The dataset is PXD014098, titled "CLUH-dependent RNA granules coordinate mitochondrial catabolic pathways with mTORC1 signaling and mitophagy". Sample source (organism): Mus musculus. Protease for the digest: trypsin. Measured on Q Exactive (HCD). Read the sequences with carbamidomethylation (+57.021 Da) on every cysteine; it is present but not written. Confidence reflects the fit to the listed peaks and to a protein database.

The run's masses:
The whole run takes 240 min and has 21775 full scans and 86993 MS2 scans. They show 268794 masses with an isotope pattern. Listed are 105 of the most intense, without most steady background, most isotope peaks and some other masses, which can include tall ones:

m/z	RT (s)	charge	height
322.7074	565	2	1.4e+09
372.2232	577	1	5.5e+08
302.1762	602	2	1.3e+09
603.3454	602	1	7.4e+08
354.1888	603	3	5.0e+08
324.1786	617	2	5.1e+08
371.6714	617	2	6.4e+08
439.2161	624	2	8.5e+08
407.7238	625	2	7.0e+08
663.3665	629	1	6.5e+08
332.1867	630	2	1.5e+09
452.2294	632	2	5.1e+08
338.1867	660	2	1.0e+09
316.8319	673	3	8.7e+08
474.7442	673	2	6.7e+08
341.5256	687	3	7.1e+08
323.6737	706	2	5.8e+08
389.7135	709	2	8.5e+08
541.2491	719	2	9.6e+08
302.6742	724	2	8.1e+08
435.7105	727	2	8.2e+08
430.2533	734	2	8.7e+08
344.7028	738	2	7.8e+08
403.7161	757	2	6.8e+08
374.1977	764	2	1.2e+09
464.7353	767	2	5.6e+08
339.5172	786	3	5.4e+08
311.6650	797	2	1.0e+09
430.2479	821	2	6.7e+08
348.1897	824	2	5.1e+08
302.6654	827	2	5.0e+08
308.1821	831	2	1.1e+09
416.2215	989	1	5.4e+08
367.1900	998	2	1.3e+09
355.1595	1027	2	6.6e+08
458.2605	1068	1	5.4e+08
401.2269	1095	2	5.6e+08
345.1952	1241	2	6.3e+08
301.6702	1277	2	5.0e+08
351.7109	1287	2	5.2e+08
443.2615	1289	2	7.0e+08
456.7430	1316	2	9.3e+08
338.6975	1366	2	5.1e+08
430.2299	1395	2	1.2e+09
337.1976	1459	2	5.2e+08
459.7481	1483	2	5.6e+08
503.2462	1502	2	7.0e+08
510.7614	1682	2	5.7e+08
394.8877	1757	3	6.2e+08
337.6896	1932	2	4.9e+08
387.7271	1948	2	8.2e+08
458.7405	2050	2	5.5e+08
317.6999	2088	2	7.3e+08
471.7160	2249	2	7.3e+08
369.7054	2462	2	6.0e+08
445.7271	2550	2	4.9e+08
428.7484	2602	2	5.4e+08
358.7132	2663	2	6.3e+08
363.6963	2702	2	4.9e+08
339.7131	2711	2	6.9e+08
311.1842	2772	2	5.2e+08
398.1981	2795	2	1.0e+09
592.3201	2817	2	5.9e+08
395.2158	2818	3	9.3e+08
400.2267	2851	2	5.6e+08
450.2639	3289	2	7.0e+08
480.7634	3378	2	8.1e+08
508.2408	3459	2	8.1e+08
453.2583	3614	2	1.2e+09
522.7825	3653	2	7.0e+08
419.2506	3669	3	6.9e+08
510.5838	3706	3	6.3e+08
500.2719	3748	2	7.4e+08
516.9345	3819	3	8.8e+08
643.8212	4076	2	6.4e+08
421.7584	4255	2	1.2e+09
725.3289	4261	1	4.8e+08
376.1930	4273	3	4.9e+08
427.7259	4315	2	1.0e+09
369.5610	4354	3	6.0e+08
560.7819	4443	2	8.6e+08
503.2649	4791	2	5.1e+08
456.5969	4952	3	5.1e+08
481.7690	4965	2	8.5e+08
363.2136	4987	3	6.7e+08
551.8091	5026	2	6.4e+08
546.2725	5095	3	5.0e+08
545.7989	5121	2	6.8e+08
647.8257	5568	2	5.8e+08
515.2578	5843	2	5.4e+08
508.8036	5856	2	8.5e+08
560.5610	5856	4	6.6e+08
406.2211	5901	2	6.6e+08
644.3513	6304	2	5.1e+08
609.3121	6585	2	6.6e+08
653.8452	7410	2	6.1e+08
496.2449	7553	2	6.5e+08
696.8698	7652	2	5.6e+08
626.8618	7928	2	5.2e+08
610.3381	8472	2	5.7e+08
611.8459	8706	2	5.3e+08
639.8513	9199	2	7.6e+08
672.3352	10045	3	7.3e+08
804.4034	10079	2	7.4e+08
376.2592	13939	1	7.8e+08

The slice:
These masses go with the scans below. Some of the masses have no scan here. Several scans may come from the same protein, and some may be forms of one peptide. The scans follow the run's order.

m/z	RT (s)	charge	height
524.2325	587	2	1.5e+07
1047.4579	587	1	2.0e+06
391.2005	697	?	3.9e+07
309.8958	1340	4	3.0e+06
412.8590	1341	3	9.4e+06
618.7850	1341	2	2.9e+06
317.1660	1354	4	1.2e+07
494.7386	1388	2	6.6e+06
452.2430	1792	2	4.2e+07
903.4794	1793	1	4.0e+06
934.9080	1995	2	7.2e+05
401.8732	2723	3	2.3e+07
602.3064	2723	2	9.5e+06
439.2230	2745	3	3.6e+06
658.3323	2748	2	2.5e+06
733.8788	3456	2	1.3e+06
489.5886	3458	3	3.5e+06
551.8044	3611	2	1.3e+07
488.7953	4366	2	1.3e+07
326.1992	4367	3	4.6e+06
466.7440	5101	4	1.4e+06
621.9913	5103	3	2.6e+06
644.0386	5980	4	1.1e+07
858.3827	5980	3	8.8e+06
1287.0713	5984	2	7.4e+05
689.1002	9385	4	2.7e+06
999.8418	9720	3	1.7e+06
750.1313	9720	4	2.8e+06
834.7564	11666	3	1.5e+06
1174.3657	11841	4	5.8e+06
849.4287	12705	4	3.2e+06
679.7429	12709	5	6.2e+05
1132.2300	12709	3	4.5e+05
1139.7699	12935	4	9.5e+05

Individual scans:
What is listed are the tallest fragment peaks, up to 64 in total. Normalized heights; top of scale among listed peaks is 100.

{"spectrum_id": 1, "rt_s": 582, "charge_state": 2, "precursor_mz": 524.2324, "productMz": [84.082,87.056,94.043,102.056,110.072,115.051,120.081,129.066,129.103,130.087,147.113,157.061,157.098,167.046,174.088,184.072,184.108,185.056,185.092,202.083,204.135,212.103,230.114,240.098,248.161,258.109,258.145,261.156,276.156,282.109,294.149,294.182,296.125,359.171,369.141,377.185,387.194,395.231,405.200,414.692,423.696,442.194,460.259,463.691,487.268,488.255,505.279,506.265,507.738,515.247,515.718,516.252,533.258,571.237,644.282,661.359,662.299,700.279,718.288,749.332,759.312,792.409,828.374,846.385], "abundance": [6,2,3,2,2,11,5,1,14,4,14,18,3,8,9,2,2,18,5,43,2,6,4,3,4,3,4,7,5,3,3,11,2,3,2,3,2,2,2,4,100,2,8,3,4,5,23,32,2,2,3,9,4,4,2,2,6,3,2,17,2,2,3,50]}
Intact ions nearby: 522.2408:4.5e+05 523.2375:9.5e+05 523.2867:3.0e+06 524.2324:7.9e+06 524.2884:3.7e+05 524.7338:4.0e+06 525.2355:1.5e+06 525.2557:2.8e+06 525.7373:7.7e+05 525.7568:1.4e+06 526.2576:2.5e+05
Peak labels: y1 at 147.113 | y2 at 276.156 | y3 at 405.200 | y4 at 533.258 | y5 at 662.299 | y6 at 749.332 | y7 at 846.385 | y7^2+ at 423.696 | b2 at 202.083 | y1-H2O at 129.103 | y1-NH3 at 130.087 | y2-H2O at 258.145 | y4-H2O at 515.247 | y7-H2O at 828.374 | y7-H2O^2+ at 414.692 | b2-H2O at 184.072 | b2-NH3 at 185.056 | b3-NH3 at 282.109 | b4-NH3 at 369.141 | a2 at 174.088 | precursor-NH3^2+ at 515.718 | PS-CO internal at 157.098 | NP-CO internal at 184.108 | PS internal at 185.092 | NP internal at 212.103 | EQ-CO internal at 230.114 | EQ-H2O internal at 240.098 | EQ internal at 258.109 | PSEQ internal at 442.194 | PSEQE internal at 571.237 | PSEQEE internal at 700.279 | immonium K-NH3 at 84.082 | immonium N at 87.056 | immonium E at 102.056
Putative IDs:
* SNPSEQEEK: 99%

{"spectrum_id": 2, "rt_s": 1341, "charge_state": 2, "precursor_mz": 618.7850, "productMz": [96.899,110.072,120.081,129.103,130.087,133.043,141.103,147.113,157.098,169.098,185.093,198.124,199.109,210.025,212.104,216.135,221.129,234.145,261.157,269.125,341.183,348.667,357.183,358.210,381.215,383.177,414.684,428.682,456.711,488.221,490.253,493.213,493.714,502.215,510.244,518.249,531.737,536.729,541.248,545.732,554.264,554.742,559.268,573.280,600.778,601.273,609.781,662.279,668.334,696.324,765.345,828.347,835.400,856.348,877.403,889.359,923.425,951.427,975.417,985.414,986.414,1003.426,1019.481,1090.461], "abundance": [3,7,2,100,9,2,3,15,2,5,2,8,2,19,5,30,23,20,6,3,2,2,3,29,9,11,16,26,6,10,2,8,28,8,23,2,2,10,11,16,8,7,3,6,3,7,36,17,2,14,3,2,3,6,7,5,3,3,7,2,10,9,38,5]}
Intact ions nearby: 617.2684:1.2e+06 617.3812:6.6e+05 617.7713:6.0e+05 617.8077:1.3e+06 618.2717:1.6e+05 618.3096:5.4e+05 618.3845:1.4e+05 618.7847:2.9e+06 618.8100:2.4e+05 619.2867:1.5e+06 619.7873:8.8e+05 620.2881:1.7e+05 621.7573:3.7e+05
Peak labels: y1 at 147.113 | y2 at 234.145 | y3 at 381.215 | y4 at 541.248 | y7 at 951.427 | y8^2+ at 554.264 | b4 at 559.268 | b5 at 696.324 | b5^2+ at 348.667 | b6 at 856.348 | b6^2+ at 428.682 | b7 at 1003.426 | b7^2+ at 502.215 | b8 at 1090.461 | b8^2+ at 545.732 | y1-H2O at 129.103 | y1-NH3 at 130.087 | y2-H2O at 216.135 | b2-NH3 at 269.125 | b7-H2O at 985.414 | b7-H2O^2+ at 493.213 | b8-H2O^2+ at 536.729 | a5 at 668.334 | precursor-H2O^2+ at 609.781 | immonium H at 110.072 | immonium F at 120.081 | immonium C(cam) at 133.043
Putative IDs:
* ERICHCFSK: 99%

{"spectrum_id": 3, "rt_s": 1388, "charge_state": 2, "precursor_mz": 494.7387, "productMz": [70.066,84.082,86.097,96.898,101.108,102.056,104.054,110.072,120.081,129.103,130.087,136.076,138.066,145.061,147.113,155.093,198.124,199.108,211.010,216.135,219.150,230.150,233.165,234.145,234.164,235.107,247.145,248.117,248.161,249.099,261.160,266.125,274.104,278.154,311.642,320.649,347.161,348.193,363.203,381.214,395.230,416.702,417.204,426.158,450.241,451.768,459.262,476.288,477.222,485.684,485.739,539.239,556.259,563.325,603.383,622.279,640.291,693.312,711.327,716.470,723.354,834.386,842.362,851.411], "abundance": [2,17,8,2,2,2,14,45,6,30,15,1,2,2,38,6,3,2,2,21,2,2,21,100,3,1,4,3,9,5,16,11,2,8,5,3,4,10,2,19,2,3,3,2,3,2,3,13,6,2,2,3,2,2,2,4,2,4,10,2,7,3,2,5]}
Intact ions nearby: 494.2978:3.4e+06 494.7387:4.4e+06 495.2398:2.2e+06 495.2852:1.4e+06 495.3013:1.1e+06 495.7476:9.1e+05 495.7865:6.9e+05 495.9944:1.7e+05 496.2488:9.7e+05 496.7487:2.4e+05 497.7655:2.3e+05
Peak labels: y1 at 147.113 | y2 at 278.154 | y4 at 450.241 | y5 at 563.325 | y6 at 723.354 | y7 at 851.411 | b2 at 266.125 | b3 at 426.158 | b4 at 539.239 | b5 at 640.291 | b5^2+ at 320.649 | b6 at 711.327 | b7 at 842.362 | y1-H2O at 129.103 | y1-NH3 at 130.087 | y7-NH3 at 834.386 | y7-H2O^2+ at 417.204 | b2-H2O at 248.117 | b2-NH3 at 249.099 | b5-H2O at 622.279 | b5-H2O^2+ at 311.642 | b6-H2O at 693.312 | b6-H2O^2+ at 347.161 | precursor-H2O^2+ at 485.739 | immonium K-NH3 at 84.082 | immonium L/I at 86.097 | immonium K at 101.108 | immonium M at 104.054 | immonium H at 110.072
Putative IDs:
* HQCITAMK: 99%

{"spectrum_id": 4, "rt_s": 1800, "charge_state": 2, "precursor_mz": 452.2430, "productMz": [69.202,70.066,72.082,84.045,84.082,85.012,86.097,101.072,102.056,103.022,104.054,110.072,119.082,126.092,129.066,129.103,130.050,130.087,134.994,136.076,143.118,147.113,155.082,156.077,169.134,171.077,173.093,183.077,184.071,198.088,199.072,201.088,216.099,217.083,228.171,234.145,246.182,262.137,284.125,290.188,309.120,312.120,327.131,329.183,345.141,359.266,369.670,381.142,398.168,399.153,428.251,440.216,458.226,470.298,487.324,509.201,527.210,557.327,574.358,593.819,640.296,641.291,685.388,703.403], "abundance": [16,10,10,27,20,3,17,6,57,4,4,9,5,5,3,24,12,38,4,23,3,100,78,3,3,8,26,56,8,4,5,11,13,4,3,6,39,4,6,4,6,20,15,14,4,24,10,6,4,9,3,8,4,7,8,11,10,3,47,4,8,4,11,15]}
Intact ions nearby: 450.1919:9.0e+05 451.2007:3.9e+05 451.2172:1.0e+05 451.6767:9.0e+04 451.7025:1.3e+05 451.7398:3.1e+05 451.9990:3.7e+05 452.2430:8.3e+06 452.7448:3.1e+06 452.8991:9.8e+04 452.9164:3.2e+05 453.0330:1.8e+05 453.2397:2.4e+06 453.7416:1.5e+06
Peak labels: y1 at 147.113 | y2 at 246.182 | y3 at 359.266 | y4 at 487.324 | y5 at 574.358 | y6 at 703.403 | b2 at 201.088 | y1-H2O at 129.103 | y1-NH3 at 130.087 | y2-H2O at 228.171 | y4-NH3 at 470.298 | y5-NH3 at 557.327 | y6-H2O at 685.388 | b2-H2O at 183.077 | b3-H2O at 312.120 | b4-H2O at 399.153 | b5-H2O at 527.210 | b6-H2O at 640.296 | a1 at 102.056 | a2 at 173.093 | SQ-H2O internal at 198.088 | ES-H2O internal at 199.072 | SQ internal at 216.099 | ES internal at 217.083 | ESQ-H2O internal at 327.131 | SQL internal at 329.183 | ESQ internal at 345.141 | SQLV internal at 428.251 | ESQL internal at 458.226 | immonium V at 72.082 | immonium E-H2O at 84.045 | immonium K-NH3 at 84.082 | immonium L/I at 86.097 | immonium Q at 101.072
Putative IDs:
* EAESQLVK: 99%

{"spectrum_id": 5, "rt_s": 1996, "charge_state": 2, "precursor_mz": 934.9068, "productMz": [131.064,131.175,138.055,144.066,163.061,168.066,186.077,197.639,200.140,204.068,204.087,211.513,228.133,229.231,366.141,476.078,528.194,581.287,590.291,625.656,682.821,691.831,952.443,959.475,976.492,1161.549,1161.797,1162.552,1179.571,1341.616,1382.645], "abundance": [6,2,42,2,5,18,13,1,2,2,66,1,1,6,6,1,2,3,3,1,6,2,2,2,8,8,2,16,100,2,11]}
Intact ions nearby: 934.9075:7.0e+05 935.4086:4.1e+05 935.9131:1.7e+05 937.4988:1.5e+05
Peak labels: no assignments
Putative IDs: no confident match

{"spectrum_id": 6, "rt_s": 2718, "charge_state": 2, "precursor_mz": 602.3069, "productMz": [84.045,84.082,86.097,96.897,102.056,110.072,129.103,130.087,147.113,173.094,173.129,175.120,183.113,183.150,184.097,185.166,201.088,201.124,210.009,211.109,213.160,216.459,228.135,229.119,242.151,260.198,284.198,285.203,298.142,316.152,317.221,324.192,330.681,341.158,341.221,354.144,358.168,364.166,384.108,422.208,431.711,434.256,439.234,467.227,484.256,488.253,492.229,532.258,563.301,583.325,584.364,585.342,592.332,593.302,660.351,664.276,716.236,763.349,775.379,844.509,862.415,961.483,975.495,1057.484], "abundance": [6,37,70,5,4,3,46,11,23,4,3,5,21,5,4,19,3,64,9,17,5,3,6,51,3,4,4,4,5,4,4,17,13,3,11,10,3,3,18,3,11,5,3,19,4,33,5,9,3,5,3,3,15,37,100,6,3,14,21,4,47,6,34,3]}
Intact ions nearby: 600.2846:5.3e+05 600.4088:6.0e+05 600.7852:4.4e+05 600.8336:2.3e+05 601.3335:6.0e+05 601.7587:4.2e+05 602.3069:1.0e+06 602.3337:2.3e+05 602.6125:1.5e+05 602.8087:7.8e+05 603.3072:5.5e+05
Peak labels: y1 at 147.113 | y3 at 434.256 | y4 at 563.301 | y5 at 660.351 | y5^2+ at 330.681 | y6 at 775.379 | y7 at 862.415 | y7^2+ at 431.711 | y8 at 975.495 | y8^2+ at 488.253 | b2 at 229.119 | y1-H2O at 129.103 | y1-NH3 at 130.087 | y2-H2O at 285.203 | b2-H2O at 211.109 | b3-H2O at 324.192 | a1 at 102.056 | a2 at 201.124 | precursor-H2O^2+ at 593.302 | VL-CO internal at 185.166 | VL internal at 213.160 | LSD-H2O internal at 298.142 | LSD internal at 316.152 | immonium E-H2O at 84.045 | immonium K-NH3 at 84.082 | immonium L/I at 86.097
Putative IDs:
* EVLSDPEMRK: 99%

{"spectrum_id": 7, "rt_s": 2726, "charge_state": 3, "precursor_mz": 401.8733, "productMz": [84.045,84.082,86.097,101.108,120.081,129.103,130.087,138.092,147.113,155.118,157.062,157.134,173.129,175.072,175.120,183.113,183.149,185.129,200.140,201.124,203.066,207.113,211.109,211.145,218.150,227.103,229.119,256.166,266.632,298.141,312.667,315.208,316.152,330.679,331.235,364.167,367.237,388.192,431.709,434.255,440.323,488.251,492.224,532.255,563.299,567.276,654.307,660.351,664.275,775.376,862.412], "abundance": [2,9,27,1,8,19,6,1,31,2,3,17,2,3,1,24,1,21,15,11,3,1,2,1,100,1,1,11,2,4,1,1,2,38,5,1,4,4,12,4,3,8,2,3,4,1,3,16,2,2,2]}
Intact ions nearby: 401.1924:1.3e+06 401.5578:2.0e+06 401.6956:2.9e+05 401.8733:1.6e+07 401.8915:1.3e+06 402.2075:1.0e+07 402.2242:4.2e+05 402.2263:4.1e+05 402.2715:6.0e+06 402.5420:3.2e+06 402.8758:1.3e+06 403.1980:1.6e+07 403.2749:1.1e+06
The same neutral mass as scan 6, at another charge and at about the same time. The peaks in common include scan 6's y3, y4, y5, y5^2+, y6, y7, y7^2+ and y8^2+.
Peak labels: y1 at 147.113 | y3 at 434.255 | y4 at 563.299 | y5 at 660.351 | y5^2+ at 330.679 | y6 at 775.376 | y6^2+ at 388.192 | y7 at 862.412 | y7^2+ at 431.709 | y8^2+ at 488.251 | b2 at 229.119 | y1-H2O at 129.103 | y1-NH3 at 130.087 | b2-H2O at 211.109 | a2 at 201.124 | LSD-H2O internal at 298.141 | LSD internal at 316.152 | immonium E-H2O at 84.045 | immonium K-NH3 at 84.082 | immonium L/I at 86.097 | immonium K at 101.108
Putative IDs:
* EVLSDPEMRK: 99%

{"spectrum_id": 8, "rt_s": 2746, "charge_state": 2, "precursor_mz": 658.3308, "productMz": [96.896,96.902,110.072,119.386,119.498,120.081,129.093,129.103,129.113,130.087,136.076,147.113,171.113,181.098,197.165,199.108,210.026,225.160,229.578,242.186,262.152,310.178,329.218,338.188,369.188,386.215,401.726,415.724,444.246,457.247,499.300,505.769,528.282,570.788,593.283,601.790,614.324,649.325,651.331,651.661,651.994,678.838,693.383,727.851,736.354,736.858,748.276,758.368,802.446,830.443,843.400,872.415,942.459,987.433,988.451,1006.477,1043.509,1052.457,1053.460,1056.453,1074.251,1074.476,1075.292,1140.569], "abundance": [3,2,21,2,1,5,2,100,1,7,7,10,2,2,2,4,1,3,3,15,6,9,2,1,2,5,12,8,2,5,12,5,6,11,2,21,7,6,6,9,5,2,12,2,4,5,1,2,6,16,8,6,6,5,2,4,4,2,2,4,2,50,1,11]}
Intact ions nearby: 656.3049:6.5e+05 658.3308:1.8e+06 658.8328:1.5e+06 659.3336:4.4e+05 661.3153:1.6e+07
Peak labels: y1 at 147.113 | y2 at 310.178 | y3 at 457.247 | y4 at 528.282 | y6 at 758.368 | y7 at 872.415 | y8 at 987.433 | y9 at 1074.476 | y10^2+ at 601.790 | b2 at 242.186 | b3 at 329.218 | b4 at 444.246 | b9 at 1006.477 | y1-H2O at 129.103 | y1-NH3 at 130.087 | b2-NH3 at 225.160 | precursor-H2O^2+ at 649.325 | immonium F at 120.081 | immonium Y at 136.076
Putative IDs:
* LKSDNTEAFYK: 99%
Likely also present: HRALSQHPTVNDDLPNR [z=3] - y3 at 386.215 | y4 at 499.300 | y5 at 614.324 | b6 at 693.383 | b7 at 830.443 | y7 at 843.400 | y8 at 942.459 | y9 at 1043.509 | y10 at 1140.569

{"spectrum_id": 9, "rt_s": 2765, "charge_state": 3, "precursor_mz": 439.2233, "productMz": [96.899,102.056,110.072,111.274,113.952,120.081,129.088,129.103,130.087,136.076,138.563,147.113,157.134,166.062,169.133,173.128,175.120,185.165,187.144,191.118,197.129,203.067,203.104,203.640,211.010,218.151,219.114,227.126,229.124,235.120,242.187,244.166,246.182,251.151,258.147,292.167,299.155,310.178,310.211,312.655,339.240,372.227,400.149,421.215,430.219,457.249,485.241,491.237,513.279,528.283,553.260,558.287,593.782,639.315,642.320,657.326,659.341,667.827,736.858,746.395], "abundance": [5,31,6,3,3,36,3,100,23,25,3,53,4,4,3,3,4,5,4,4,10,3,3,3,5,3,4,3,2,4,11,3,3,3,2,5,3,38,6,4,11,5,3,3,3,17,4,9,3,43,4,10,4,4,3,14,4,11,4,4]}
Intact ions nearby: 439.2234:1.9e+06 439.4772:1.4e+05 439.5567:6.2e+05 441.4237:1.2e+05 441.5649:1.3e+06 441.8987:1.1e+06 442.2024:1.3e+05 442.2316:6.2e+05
The same neutral mass as scan 8, in a different charge state and at about the same time. Recurring here: that scan's b2, y1, y2, y3 and y4.
Peak labels: y1 at 147.113 | y2 at 310.178 | y3 at 457.249 | y3^2+ at 229.124 | y4 at 528.283 | y5 at 657.326 | b2 at 242.187 | b5 at 558.287 | b6 at 659.341 | b8^2+ at 430.219 | y1-H2O at 129.103 | y1-NH3 at 130.087 | y2-H2O at 292.167 | y5-H2O at 639.315 | b6-NH3 at 642.320 | AF-CO internal at 191.118 | SD internal at 203.067 | AF internal at 219.114 | immonium E at 102.056 | immonium F at 120.081 | immonium Y at 136.076
Putative IDs:
* LKSDNTEAFYK: 99%

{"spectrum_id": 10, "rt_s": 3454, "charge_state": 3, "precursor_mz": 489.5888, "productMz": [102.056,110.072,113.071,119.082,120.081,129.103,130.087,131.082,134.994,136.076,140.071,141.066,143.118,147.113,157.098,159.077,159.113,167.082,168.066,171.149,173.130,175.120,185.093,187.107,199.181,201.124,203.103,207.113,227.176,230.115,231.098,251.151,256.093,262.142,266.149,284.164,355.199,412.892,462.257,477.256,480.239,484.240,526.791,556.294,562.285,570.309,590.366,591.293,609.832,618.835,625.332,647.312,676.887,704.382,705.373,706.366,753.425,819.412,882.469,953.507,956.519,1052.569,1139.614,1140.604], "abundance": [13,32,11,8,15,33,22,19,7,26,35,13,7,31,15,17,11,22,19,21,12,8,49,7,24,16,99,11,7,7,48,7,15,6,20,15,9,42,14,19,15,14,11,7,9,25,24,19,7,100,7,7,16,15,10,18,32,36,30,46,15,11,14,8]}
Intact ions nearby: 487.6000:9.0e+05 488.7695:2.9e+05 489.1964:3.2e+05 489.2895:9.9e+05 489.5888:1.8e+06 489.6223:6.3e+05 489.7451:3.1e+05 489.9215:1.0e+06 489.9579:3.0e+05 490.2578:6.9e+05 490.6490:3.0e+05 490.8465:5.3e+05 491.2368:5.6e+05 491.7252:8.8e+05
Peak labels: y1 at 147.113 | y5 at 590.366 | y6 at 753.425 | y7 at 882.469 | y8 at 953.507 | y8^2+ at 477.256 | y9 at 1052.569 | y9^2+ at 526.791 | y10 at 1139.614 | y10^2+ at 570.309 | y11^2+ at 618.835 | y11^3+ at 412.892 | b2 at 231.098 | y1-H2O at 129.103 | y1-NH3 at 130.087 | y11-H2O^2+ at 609.832 | a2 at 203.103 | PS-CO internal at 157.098 | SV-CO internal at 159.113 | PS-H2O internal at 167.082 | TV-CO internal at 173.130 | PS internal at 185.093 | SV internal at 187.107 | TV internal at 201.124 | PSVA internal at 355.199 | PSVAE internal at 484.240 | immonium E at 102.056 | immonium Y at 136.076
Putative IDs:
* TEPSVAEYTVRSK: 99%

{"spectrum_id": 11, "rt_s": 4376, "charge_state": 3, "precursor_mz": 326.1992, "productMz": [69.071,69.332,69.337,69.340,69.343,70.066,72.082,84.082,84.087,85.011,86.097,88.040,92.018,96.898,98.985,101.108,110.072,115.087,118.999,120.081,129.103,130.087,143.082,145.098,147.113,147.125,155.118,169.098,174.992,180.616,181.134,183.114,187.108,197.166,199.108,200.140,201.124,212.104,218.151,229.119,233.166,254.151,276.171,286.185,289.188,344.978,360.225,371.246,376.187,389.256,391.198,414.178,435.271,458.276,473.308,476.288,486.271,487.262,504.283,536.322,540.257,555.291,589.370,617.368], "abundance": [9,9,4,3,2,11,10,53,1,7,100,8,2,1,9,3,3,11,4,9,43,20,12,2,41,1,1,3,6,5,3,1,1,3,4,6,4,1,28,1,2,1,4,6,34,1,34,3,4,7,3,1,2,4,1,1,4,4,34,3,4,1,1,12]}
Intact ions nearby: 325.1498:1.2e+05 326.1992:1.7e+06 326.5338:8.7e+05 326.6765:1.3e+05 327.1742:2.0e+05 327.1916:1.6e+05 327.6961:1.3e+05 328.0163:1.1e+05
Peak labels: y1 at 147.113 | y2 at 218.151 | y3 at 289.188 | y3^2+ at 145.098 | y4 at 360.225 | y4^2+ at 180.616 | y5 at 473.308 | b2 at 276.171 | b3 at 389.256 | b4 at 504.283 | b5 at 617.368 | y1-H2O at 129.103 | y1-NH3 at 130.087 | y2-H2O at 200.140 | y2-NH3 at 201.124 | b3-H2O at 371.246 | b4-H2O at 486.271 | a1 at 101.108 | a4 at 476.288 | a5 at 589.370 | AA-CO internal at 115.087 | AA internal at 143.082 | ID internal at 229.119 | FID internal at 376.187 | immonium K-NH3 at 84.082 | immonium L/I at 86.097 | immonium D at 88.040 | immonium F at 120.081
Putative IDs:
* KFIDIAAAK: 99%

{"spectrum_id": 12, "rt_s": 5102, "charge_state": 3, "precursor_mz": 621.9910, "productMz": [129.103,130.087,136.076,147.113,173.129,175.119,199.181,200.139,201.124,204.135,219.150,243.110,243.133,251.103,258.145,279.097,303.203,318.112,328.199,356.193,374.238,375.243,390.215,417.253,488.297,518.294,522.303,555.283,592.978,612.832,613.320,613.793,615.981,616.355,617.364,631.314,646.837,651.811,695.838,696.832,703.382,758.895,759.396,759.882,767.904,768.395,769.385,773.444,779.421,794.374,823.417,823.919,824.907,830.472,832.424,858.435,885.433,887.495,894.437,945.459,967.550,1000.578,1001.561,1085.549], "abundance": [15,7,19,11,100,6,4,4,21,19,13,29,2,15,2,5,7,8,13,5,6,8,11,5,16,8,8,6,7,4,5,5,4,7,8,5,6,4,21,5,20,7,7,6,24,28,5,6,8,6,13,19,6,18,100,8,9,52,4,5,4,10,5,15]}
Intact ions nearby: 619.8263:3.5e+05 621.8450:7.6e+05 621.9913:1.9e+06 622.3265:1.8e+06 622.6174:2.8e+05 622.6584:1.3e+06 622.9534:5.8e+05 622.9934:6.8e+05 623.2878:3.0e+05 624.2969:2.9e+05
Peak labels: y1 at 147.113 | y3 at 417.253 | y4 at 488.297 | y5 at 616.355 | y6 at 779.421 | y6^2+ at 390.215 | y7 at 894.437 | y10^2+ at 646.837 | y11^2+ at 703.382 | y12^2+ at 767.904 | y13^2+ at 832.424 | y13^3+ at 555.283 | y14^3+ at 592.978 | b2 at 201.124 | b9 at 1085.549 | y1-H2O at 129.103 | y1-NH3 at 130.087 | y12-H2O^2+ at 758.895 | y12-NH3^2+ at 759.396 | y13-H2O^2+ at 823.417 | y13-NH3^2+ at 823.919 | b6-NH3^2+ at 356.193 | a2 at 173.129 | precursor-H2O^3+ at 615.981 | LE internal at 243.133 | DY-CO internal at 251.103 | DY internal at 279.097 | immonium Y at 136.076
Putative IDs:
* SLEELRLEDYQANRK: 99%
Likely also present: AGNLGGGVVTIER [z=2] - y1 at 175.119 | b3 at 243.110 | y4 at 518.294 | y5 at 617.364 | y8 at 830.472 | y9 at 887.495 | y10 at 1000.578

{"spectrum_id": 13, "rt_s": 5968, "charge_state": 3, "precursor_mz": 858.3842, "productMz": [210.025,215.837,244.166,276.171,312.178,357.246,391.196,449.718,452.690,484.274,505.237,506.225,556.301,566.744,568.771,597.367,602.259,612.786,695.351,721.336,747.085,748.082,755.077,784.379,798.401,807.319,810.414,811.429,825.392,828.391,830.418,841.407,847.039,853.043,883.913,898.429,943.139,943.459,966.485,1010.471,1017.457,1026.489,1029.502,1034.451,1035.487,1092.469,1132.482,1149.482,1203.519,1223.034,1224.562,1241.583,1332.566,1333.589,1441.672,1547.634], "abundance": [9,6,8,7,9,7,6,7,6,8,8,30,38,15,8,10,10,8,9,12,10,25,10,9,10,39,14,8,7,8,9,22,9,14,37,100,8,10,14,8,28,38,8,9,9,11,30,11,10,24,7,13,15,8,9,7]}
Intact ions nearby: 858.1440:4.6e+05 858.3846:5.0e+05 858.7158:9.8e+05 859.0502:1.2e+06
Peak labels: y2 at 312.178 | y4 at 556.301 | y7 at 784.379 | y8 at 841.407 | y9 at 898.429 | y9^2+ at 449.718 | y10 at 1026.489 | y12 at 1241.583 | y14 at 1441.672 | y14^2+ at 721.336 | y17^2+ at 883.913 | y20^2+ at 1034.451 | y22^2+ at 1149.482 | y23^2+ at 1223.034 | b2 at 276.171 | b3 at 391.196 | b4 at 506.225 | b7 at 807.319 | b8^2+ at 452.690 | b9 at 1017.457 | b10 at 1132.482 | b10^2+ at 566.744 | b11 at 1203.519 | b11^2+ at 602.259 | b12 at 1332.566 | b14 at 1547.634 | y10-NH3^2+ at 505.237 | y12-NH3 at 1224.562 | y12-NH3^2+ at 612.786
Putative IDs:
* KFDDGEDPLDAESQQGGGGNPFHR: 99%

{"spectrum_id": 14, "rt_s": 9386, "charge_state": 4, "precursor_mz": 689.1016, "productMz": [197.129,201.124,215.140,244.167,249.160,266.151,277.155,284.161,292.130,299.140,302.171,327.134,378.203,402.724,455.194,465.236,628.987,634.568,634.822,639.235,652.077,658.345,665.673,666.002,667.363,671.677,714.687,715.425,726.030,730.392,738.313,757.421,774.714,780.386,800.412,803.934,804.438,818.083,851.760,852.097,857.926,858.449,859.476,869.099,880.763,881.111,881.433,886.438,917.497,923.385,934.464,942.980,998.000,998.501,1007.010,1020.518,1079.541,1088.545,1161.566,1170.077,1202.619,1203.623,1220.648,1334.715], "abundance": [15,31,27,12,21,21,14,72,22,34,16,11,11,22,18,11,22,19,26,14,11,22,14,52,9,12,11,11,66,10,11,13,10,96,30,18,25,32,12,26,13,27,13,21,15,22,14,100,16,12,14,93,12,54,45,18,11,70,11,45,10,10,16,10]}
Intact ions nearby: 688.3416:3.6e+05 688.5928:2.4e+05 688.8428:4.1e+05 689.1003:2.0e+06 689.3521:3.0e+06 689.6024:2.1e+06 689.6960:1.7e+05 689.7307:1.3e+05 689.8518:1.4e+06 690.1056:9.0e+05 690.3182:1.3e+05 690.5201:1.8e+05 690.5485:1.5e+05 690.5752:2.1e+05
Peak labels: y6 at 804.438 | y6^2+ at 402.724 | y8 at 1020.518 | y11^2+ at 667.363 | y13^2+ at 800.412 | y14^2+ at 857.926 | y15^2+ at 886.438 | y16^2+ at 942.980 | y16^3+ at 628.987 | y17^2+ at 1007.010 | y17^3+ at 671.677 | y18^2+ at 1088.545 | y18^3+ at 726.030 | y19^2+ at 1170.077 | y19^3+ at 780.386 | y20^3+ at 818.083 | y21^3+ at 851.760 | y22^3+ at 880.763 | b2 at 201.124 | b3 at 302.171 | y10-H2O at 1202.619 | y16-NH3^2+ at 934.464 | y17-H2O^2+ at 998.000 | y17-NH3^2+ at 998.501 | y18-H2O^2+ at 1079.541 | y19-NH3^2+ at 1161.566 | b3-H2O at 284.161 | TL-H2O internal at 197.129 | TL internal at 215.140 | LY-CO internal at 249.160 | LY internal at 277.155 | YQ internal at 292.130 | YY-CO internal at 299.140 | YY internal at 327.134 | TLY internal at 378.203 | YYQ internal at 455.194 | STLY internal at 465.236 | y21^3+ iso1 at 852.097 | y10-H2O iso1 at 1203.623
Putative IDs:
* ISTLYYQLGDHELSLSEVRECLK: 99%

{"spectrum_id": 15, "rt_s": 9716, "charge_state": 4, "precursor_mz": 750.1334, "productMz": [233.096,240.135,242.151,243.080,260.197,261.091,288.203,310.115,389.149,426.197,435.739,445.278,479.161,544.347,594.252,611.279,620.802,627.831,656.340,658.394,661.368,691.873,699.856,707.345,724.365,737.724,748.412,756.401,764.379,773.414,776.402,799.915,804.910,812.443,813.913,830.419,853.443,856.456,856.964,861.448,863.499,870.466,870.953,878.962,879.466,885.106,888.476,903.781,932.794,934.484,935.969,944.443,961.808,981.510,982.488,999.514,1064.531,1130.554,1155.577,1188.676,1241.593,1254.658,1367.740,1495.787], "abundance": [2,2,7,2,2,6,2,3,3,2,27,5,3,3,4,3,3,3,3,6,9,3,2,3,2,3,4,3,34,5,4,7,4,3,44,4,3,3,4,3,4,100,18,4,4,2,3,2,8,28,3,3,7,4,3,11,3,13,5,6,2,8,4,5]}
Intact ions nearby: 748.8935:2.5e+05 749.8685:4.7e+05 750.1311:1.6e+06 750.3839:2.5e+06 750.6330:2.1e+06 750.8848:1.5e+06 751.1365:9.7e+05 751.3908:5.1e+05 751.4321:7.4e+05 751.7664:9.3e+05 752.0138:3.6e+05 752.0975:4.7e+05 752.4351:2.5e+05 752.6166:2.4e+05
Peak labels: y2 at 260.197 | y4 at 445.278 | y5 at 544.347 | y6 at 658.394 | y7 at 773.414 | y8 at 870.466 | y8^2+ at 435.739 | y9 at 999.514 | y10 at 1130.554 | b11^2+ at 656.340 | b12^2+ at 699.856 | b13^2+ at 764.379 | b14^2+ at 813.913 | b16^2+ at 934.484 | b18^2+ at 1064.531 | y8-NH3 at 853.443 | y9-H2O at 981.510 | y9-NH3 at 982.488 | y11-NH3 at 1241.593 | y11-H2O^2+ at 620.802 | b14-H2O^2+ at 804.910 | b15-H2O^2+ at 861.448 | ME-CO internal at 233.096 | LQ internal at 242.151 | ME-H2O internal at 243.080 | ME internal at 261.091 | QME internal at 389.149 | PDNV internal at 426.197 | PDNVNA internal at 611.279
Putative IDs:
* DEKPVEAIRICSEVLQMEPDNVNALK: 90%

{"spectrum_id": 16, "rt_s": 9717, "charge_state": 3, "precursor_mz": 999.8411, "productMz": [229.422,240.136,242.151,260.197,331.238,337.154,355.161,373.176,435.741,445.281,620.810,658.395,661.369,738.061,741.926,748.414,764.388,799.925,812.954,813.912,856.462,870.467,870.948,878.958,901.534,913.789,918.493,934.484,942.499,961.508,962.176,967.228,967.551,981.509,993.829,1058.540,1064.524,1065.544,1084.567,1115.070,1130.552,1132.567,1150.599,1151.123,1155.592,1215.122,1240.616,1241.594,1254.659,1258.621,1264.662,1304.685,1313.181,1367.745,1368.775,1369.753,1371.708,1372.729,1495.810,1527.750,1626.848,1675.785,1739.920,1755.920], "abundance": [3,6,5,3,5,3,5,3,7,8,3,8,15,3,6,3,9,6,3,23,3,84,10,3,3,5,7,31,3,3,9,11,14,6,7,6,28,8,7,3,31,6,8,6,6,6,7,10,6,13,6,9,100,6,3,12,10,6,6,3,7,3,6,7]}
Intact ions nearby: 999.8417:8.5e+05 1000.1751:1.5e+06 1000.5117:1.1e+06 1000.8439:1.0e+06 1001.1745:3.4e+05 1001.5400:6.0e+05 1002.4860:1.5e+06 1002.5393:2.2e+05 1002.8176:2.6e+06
Same neutral mass as scan 15, in a different charge state and at about the same time. The peaks in common include scan 15's b16^2+, b18^2+, y2, y4, y6, y8, y8^2+ and y10.
Peak labels: y2 at 260.197 | y3 at 331.238 | y4 at 445.281 | y6 at 658.395 | y8 at 870.467 | y8^2+ at 435.741 | y10 at 1130.552 | y11 at 1258.621 | y12 at 1371.708 | y18^2+ at 1058.540 | y19^2+ at 1115.070 | y20^2+ at 1150.599 | y21^2+ at 1215.122 | y22^2+ at 1264.662 | y23^2+ at 1313.181 | y24^3+ at 918.493 | y25^3+ at 961.508 | b3 at 373.176 | b13 at 1527.750 | b13^2+ at 764.388 | b14 at 1626.848 | b14^2+ at 813.912 | b15 at 1739.920 | b16^2+ at 934.484 | b18^2+ at 1064.524 | y9-H2O at 981.509 | y11-H2O at 1240.616 | y11-NH3 at 1241.594 | y11-H2O^2+ at 620.810 | y23-NH3^2+ at 1304.685 | b3-H2O at 355.161 | precursor-H2O^3+ at 993.829 | LQ internal at 242.151
Putative IDs:
* DEKPVEAIRICSEVLQMEPDNVNALK: 99%

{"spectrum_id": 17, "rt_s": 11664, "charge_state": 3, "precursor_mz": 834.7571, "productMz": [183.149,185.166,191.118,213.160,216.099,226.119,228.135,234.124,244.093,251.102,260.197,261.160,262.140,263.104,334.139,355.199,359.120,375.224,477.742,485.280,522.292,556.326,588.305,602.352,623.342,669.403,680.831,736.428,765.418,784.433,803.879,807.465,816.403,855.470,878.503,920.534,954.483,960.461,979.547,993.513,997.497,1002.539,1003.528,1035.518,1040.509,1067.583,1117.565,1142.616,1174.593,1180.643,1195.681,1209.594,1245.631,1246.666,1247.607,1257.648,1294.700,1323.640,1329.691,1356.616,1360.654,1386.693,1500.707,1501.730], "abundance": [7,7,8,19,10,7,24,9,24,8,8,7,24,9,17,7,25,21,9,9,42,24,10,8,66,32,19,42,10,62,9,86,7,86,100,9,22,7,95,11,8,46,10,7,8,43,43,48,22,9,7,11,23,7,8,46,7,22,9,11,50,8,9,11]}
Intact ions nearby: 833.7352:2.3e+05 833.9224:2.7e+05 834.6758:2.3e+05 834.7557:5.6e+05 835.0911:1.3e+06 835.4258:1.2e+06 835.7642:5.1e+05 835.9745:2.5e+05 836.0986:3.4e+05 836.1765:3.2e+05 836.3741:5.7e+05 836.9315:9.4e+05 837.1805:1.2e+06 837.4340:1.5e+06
Peak labels: y2 at 262.140 | y3 at 375.224 | y4 at 522.292 | y5 at 623.342 | y6 at 736.428 | y7 at 807.465 | y8 at 878.503 | y9 at 979.547 | y10 at 1142.616 | y11 at 1257.648 | y14 at 1500.707 | b4 at 485.280 | b5 at 556.326 | b6 at 669.403 | b7 at 784.433 | b8 at 855.470 | b9 at 1002.539 | b10 at 1117.565 | b11 at 1174.593 | b12 at 1245.631 | b13 at 1360.654 | b13^2+ at 680.831 | b15-H2O^2+ at 803.879 | SQ internal at 216.099 | DGA internal at 244.093 | FL internal at 261.160 | FD internal at 263.104 | DAF internal at 334.139 | DGAD internal at 359.120
Putative IDs:
* LRSQALDAFDGADYTAAITFLDK: 99%

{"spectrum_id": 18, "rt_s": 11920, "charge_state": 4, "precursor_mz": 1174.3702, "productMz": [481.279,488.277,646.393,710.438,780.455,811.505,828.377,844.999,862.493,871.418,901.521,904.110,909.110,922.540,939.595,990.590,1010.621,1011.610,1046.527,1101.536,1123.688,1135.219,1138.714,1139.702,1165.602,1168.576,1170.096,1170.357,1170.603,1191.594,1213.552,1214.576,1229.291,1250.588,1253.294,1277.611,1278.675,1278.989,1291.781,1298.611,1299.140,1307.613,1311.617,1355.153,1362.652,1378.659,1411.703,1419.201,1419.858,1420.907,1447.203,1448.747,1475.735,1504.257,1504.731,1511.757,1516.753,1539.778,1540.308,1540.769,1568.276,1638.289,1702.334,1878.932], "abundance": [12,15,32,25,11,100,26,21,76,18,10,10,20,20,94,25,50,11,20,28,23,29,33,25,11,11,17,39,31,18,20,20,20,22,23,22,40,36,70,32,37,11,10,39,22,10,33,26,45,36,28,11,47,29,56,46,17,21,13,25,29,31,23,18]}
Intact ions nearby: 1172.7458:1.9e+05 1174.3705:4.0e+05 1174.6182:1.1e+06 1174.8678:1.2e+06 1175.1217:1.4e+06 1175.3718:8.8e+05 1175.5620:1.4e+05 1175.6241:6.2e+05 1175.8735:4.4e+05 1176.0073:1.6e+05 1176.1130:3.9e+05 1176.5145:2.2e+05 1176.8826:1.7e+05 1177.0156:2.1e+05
Peak labels: no assignments
Putative IDs: unidentified

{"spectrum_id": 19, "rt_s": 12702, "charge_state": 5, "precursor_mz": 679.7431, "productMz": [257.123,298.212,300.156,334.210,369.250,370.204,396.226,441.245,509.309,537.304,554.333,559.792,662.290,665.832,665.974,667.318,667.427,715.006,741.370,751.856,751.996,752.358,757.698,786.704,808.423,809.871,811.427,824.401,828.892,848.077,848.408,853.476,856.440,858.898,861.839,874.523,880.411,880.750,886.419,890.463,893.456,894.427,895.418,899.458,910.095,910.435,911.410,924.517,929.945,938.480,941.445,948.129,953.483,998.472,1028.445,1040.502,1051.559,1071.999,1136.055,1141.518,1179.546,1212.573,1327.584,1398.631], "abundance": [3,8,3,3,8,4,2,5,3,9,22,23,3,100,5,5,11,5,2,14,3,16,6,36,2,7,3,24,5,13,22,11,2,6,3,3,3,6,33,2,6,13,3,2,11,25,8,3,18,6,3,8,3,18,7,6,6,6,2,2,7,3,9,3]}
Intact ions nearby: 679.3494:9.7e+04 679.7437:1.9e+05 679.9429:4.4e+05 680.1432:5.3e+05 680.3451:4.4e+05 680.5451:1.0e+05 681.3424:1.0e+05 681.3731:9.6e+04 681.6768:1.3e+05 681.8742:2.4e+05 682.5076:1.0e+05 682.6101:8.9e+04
Peak labels: y8^2+ at 559.792 | y10^2+ at 665.832 | y12^2+ at 751.856 | y14^2+ at 858.898 | y15^2+ at 894.427 | y16^2+ at 929.945 | y17^2+ at 998.472 | y17^3+ at 665.974 | y18^2+ at 1071.999 | y18^3+ at 715.006 | y19^2+ at 1136.055 | y19^3+ at 757.698 | y20^2+ at 1179.546 | y20^3+ at 786.704 | y21^3+ at 824.401 | y22^3+ at 848.077 | y23^3+ at 886.419 | y24^3+ at 910.095 | b3 at 298.212 | b4 at 369.250 | b6 at 554.333 | b7 at 667.427 | b9 at 853.476 | b10 at 924.517 | b6-NH3 at 537.304 | b19-NH3^2+ at 938.480 | AGQ internal at 257.123 | LAD internal at 300.156 | y12^2+ iso1 at 752.358 | y22^3+ iso1 at 848.408 | y24^3+ iso1 at 910.435
Putative IDs:
* LLAAGQLADALSQFHAAVDGDPDNYIAYYRR: 99%

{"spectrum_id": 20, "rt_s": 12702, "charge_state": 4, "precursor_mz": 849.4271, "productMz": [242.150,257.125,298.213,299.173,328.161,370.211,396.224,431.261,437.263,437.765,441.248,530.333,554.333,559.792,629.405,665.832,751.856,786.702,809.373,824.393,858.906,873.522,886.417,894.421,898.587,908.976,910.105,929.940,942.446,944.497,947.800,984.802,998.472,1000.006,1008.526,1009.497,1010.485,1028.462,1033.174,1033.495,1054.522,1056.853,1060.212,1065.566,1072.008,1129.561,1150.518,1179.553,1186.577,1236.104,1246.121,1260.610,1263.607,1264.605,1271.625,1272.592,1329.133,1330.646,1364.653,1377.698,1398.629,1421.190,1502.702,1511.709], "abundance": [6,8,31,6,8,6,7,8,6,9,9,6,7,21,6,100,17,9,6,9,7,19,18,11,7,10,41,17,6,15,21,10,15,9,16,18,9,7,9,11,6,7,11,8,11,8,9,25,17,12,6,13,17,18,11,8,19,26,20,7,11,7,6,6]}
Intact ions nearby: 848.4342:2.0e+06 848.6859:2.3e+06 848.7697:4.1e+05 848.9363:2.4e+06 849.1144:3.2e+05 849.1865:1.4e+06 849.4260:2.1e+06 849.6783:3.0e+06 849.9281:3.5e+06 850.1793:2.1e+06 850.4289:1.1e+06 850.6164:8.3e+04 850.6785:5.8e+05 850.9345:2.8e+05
The same neutral mass as scan 19, at another charge and at about the same time. Recurring here: that scan's y16^2+, y17^2+, y18^2+, y20^2+, y20^3+, y21^3+, y23^3+ and y24^3+.
Peak labels: y8^2+ at 559.792 | y10 at 1330.646 | y10^2+ at 665.832 | y12 at 1502.702 | y12^2+ at 751.856 | y13^2+ at 809.373 | y14^2+ at 858.906 | y15^2+ at 894.421 | y16^2+ at 929.940 | y17^2+ at 998.472 | y18^2+ at 1072.008 | y20^2+ at 1179.553 | y20^3+ at 786.702 | y21^2+ at 1236.104 | y21^3+ at 824.393 | y22^2+ at 1271.625 | y23^2+ at 1329.133 | y23^3+ at 886.417 | y24^2+ at 1364.653 | y24^3+ at 910.105 | y25^2+ at 1421.190 | y25^3+ at 947.800 | y27^3+ at 1009.497 | y28^3+ at 1033.174 | y29^3+ at 1056.853 | b3 at 298.213 | b6 at 554.333 | QL internal at 242.150 | AGQ internal at 257.125 | GQL internal at 299.173 | AAGQ internal at 328.161 | AGQL internal at 370.211
Putative IDs:
* LLAAGQLADALSQFHAAVDGDPDNYIAYYRR: 99%
Likely also present: TLDSWRDEFLIQASPRDPENFPFVVLGNK [z=4] - y4 at 431.261 | y5 at 530.333 | y6 at 629.405 | y8 at 873.522 | b9 at 1150.518 | b10 at 1263.607

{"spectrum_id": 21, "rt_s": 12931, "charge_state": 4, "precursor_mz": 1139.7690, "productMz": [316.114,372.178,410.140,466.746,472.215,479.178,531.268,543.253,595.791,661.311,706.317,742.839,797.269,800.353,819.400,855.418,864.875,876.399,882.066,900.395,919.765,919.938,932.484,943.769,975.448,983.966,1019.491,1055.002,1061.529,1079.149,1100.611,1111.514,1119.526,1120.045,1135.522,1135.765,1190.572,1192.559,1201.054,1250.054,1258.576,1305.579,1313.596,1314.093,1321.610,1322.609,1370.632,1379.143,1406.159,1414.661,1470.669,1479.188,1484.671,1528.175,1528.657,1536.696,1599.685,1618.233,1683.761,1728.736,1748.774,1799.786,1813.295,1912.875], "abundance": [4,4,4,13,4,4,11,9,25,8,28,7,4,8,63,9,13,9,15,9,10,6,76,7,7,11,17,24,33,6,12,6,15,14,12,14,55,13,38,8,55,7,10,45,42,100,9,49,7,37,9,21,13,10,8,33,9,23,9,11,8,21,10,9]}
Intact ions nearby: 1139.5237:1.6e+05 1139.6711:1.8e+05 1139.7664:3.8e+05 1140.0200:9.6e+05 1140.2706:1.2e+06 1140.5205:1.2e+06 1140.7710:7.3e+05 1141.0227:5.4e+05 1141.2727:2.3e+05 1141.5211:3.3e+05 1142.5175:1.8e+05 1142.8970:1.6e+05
Peak labels: y9 at 1100.611 | y14^2+ at 855.418 | y15^2+ at 919.938 | y16^2+ at 983.966 | y17^2+ at 1019.491 | y18^2+ at 1055.002 | y19^2+ at 1119.526 | y20^2+ at 1201.054 | y21^2+ at 1258.576 | y22^2+ at 1322.609 | y22^3+ at 882.066 | y23^2+ at 1379.143 | y23^3+ at 919.765 | y24^2+ at 1414.661 | y25^2+ at 1479.188 | y26^2+ at 1536.696 | y27^2+ at 1618.233 | y27^3+ at 1079.149 | y28^2+ at 1683.761 | b4 at 472.215 | b5 at 543.253 | b6 at 706.317 | b7 at 819.400 | b8 at 932.484 | b8^2+ at 466.746 | b9 at 1061.529 | b9^2+ at 531.268 | b10 at 1190.572 | b10^2+ at 595.791 | b11 at 1321.610 | b11^2+ at 661.311 | b12 at 1484.671 | b12^2+ at 742.839 | b13 at 1599.685 | b13^2+ at 800.353 | b14 at 1728.736 | b14^2+ at 864.875 | b15 at 1799.786 | b15^2+ at 900.395 | b16 at 1912.875 | b37^3+ at 1470.669 | y16-NH3^2+ at 975.448 | y20-NH3^2+ at 1192.559 | y21-NH3^2+ at 1250.054 | y22-H2O^2+ at 1313.596 | y22-NH3^2+ at 1314.093 | y23-NH3^2+ at 1370.632 | y24-NH3^2+ at 1406.159 | y26-NH3^2+ at 1528.175 | precursor-NH3^4+ at 1135.522 | DEA internal at 316.114 | IEE internal at 372.178 | MYD internal at 410.140 | YDEA internal at 479.178 | precursor-NH3^4+ iso1 at 1135.765
Putative IDs:
* DRAEAYLIEEMYDEAIQDYEAAQEHNENDQQIREGLEK: 99%

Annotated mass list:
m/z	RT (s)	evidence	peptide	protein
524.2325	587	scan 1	SNPSEQEEK	Dnajc3
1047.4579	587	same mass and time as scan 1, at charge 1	SNPSEQEEK	Dnajc3
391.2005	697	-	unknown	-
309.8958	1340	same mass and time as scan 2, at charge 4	ERICHCFSK	Dnajc3
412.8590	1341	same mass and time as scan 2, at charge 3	ERICHCFSK	Dnajc3
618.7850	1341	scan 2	ERICHCFSK	Dnajc3
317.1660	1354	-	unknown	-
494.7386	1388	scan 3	HQCITAMK	Nup98
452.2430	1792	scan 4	EAESQLVK	Dnajc3
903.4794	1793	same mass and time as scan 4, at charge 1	EAESQLVK	Dnajc3
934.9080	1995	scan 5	unknown	-
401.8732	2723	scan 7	EVLSDPEMRK	Dnajc3
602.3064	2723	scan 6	EVLSDPEMRK	Dnajc3
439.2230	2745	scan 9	LKSDNTEAFYK	Dnajc3
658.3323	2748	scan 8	LKSDNTEAFYK	Dnajc3
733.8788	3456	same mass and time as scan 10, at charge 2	TEPSVAEYTVRSK	Dnajc3
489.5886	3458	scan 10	TEPSVAEYTVRSK	Dnajc3
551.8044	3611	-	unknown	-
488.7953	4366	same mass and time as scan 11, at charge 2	KFIDIAAAK	Dnajc3
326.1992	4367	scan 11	KFIDIAAAK	Dnajc3
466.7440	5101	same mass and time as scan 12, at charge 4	SLEELRLEDYQANRK	Nup98
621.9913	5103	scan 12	SLEELRLEDYQANRK	Nup98
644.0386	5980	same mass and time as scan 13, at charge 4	KFDDGEDPLDAESQQGGGGNPFHR	Dnajc3
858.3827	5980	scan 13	KFDDGEDPLDAESQQGGGGNPFHR	Dnajc3
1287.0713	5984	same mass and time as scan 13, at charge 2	KFDDGEDPLDAESQQGGGGNPFHR	Dnajc3
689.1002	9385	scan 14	ISTLYYQLGDHELSLSEVRECLK	Dnajc3
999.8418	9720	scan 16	DEKPVEAIRICSEVLQMEPDNVNALK	Dnajc3
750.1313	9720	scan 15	DEKPVEAIRICSEVLQMEPDNVNALK	Dnajc3
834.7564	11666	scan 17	LRSQALDAFDGADYTAAITFLDK	Dnajc3
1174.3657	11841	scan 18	unknown	-
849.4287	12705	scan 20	LLAAGQLADALSQFHAAVDGDPDNYIAYYRR	Dnajc3
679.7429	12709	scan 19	LLAAGQLADALSQFHAAVDGDPDNYIAYYRR	Dnajc3
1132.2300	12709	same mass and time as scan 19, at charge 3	LLAAGQLADALSQFHAAVDGDPDNYIAYYRR	Dnajc3
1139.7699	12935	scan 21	DRAEAYLIEEMYDEAIQDYEAAQEHNENDQQIREGLEK	Dnajc3

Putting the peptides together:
- Scans 1, 2, 4, 6, 7, 8, 9, 10, 11, 13, 14, 15, 16, 17, 19, 20 and 21: 13 peptides of DnaJ homolog subfamily C member 3 (Dnajc3, Q91YW3). These scans cover residues 47-77, 134-150, 157-179, 217-250, 297-382 and 438-480 of its 504 residues.
- Scans 3 and 12: 2 peptides of Nuclear pore complex protein Nup98-Nup96 (Nup98, Q6PFD9). These scans cover residues 186-193 and 199-213 of its 1816 residues.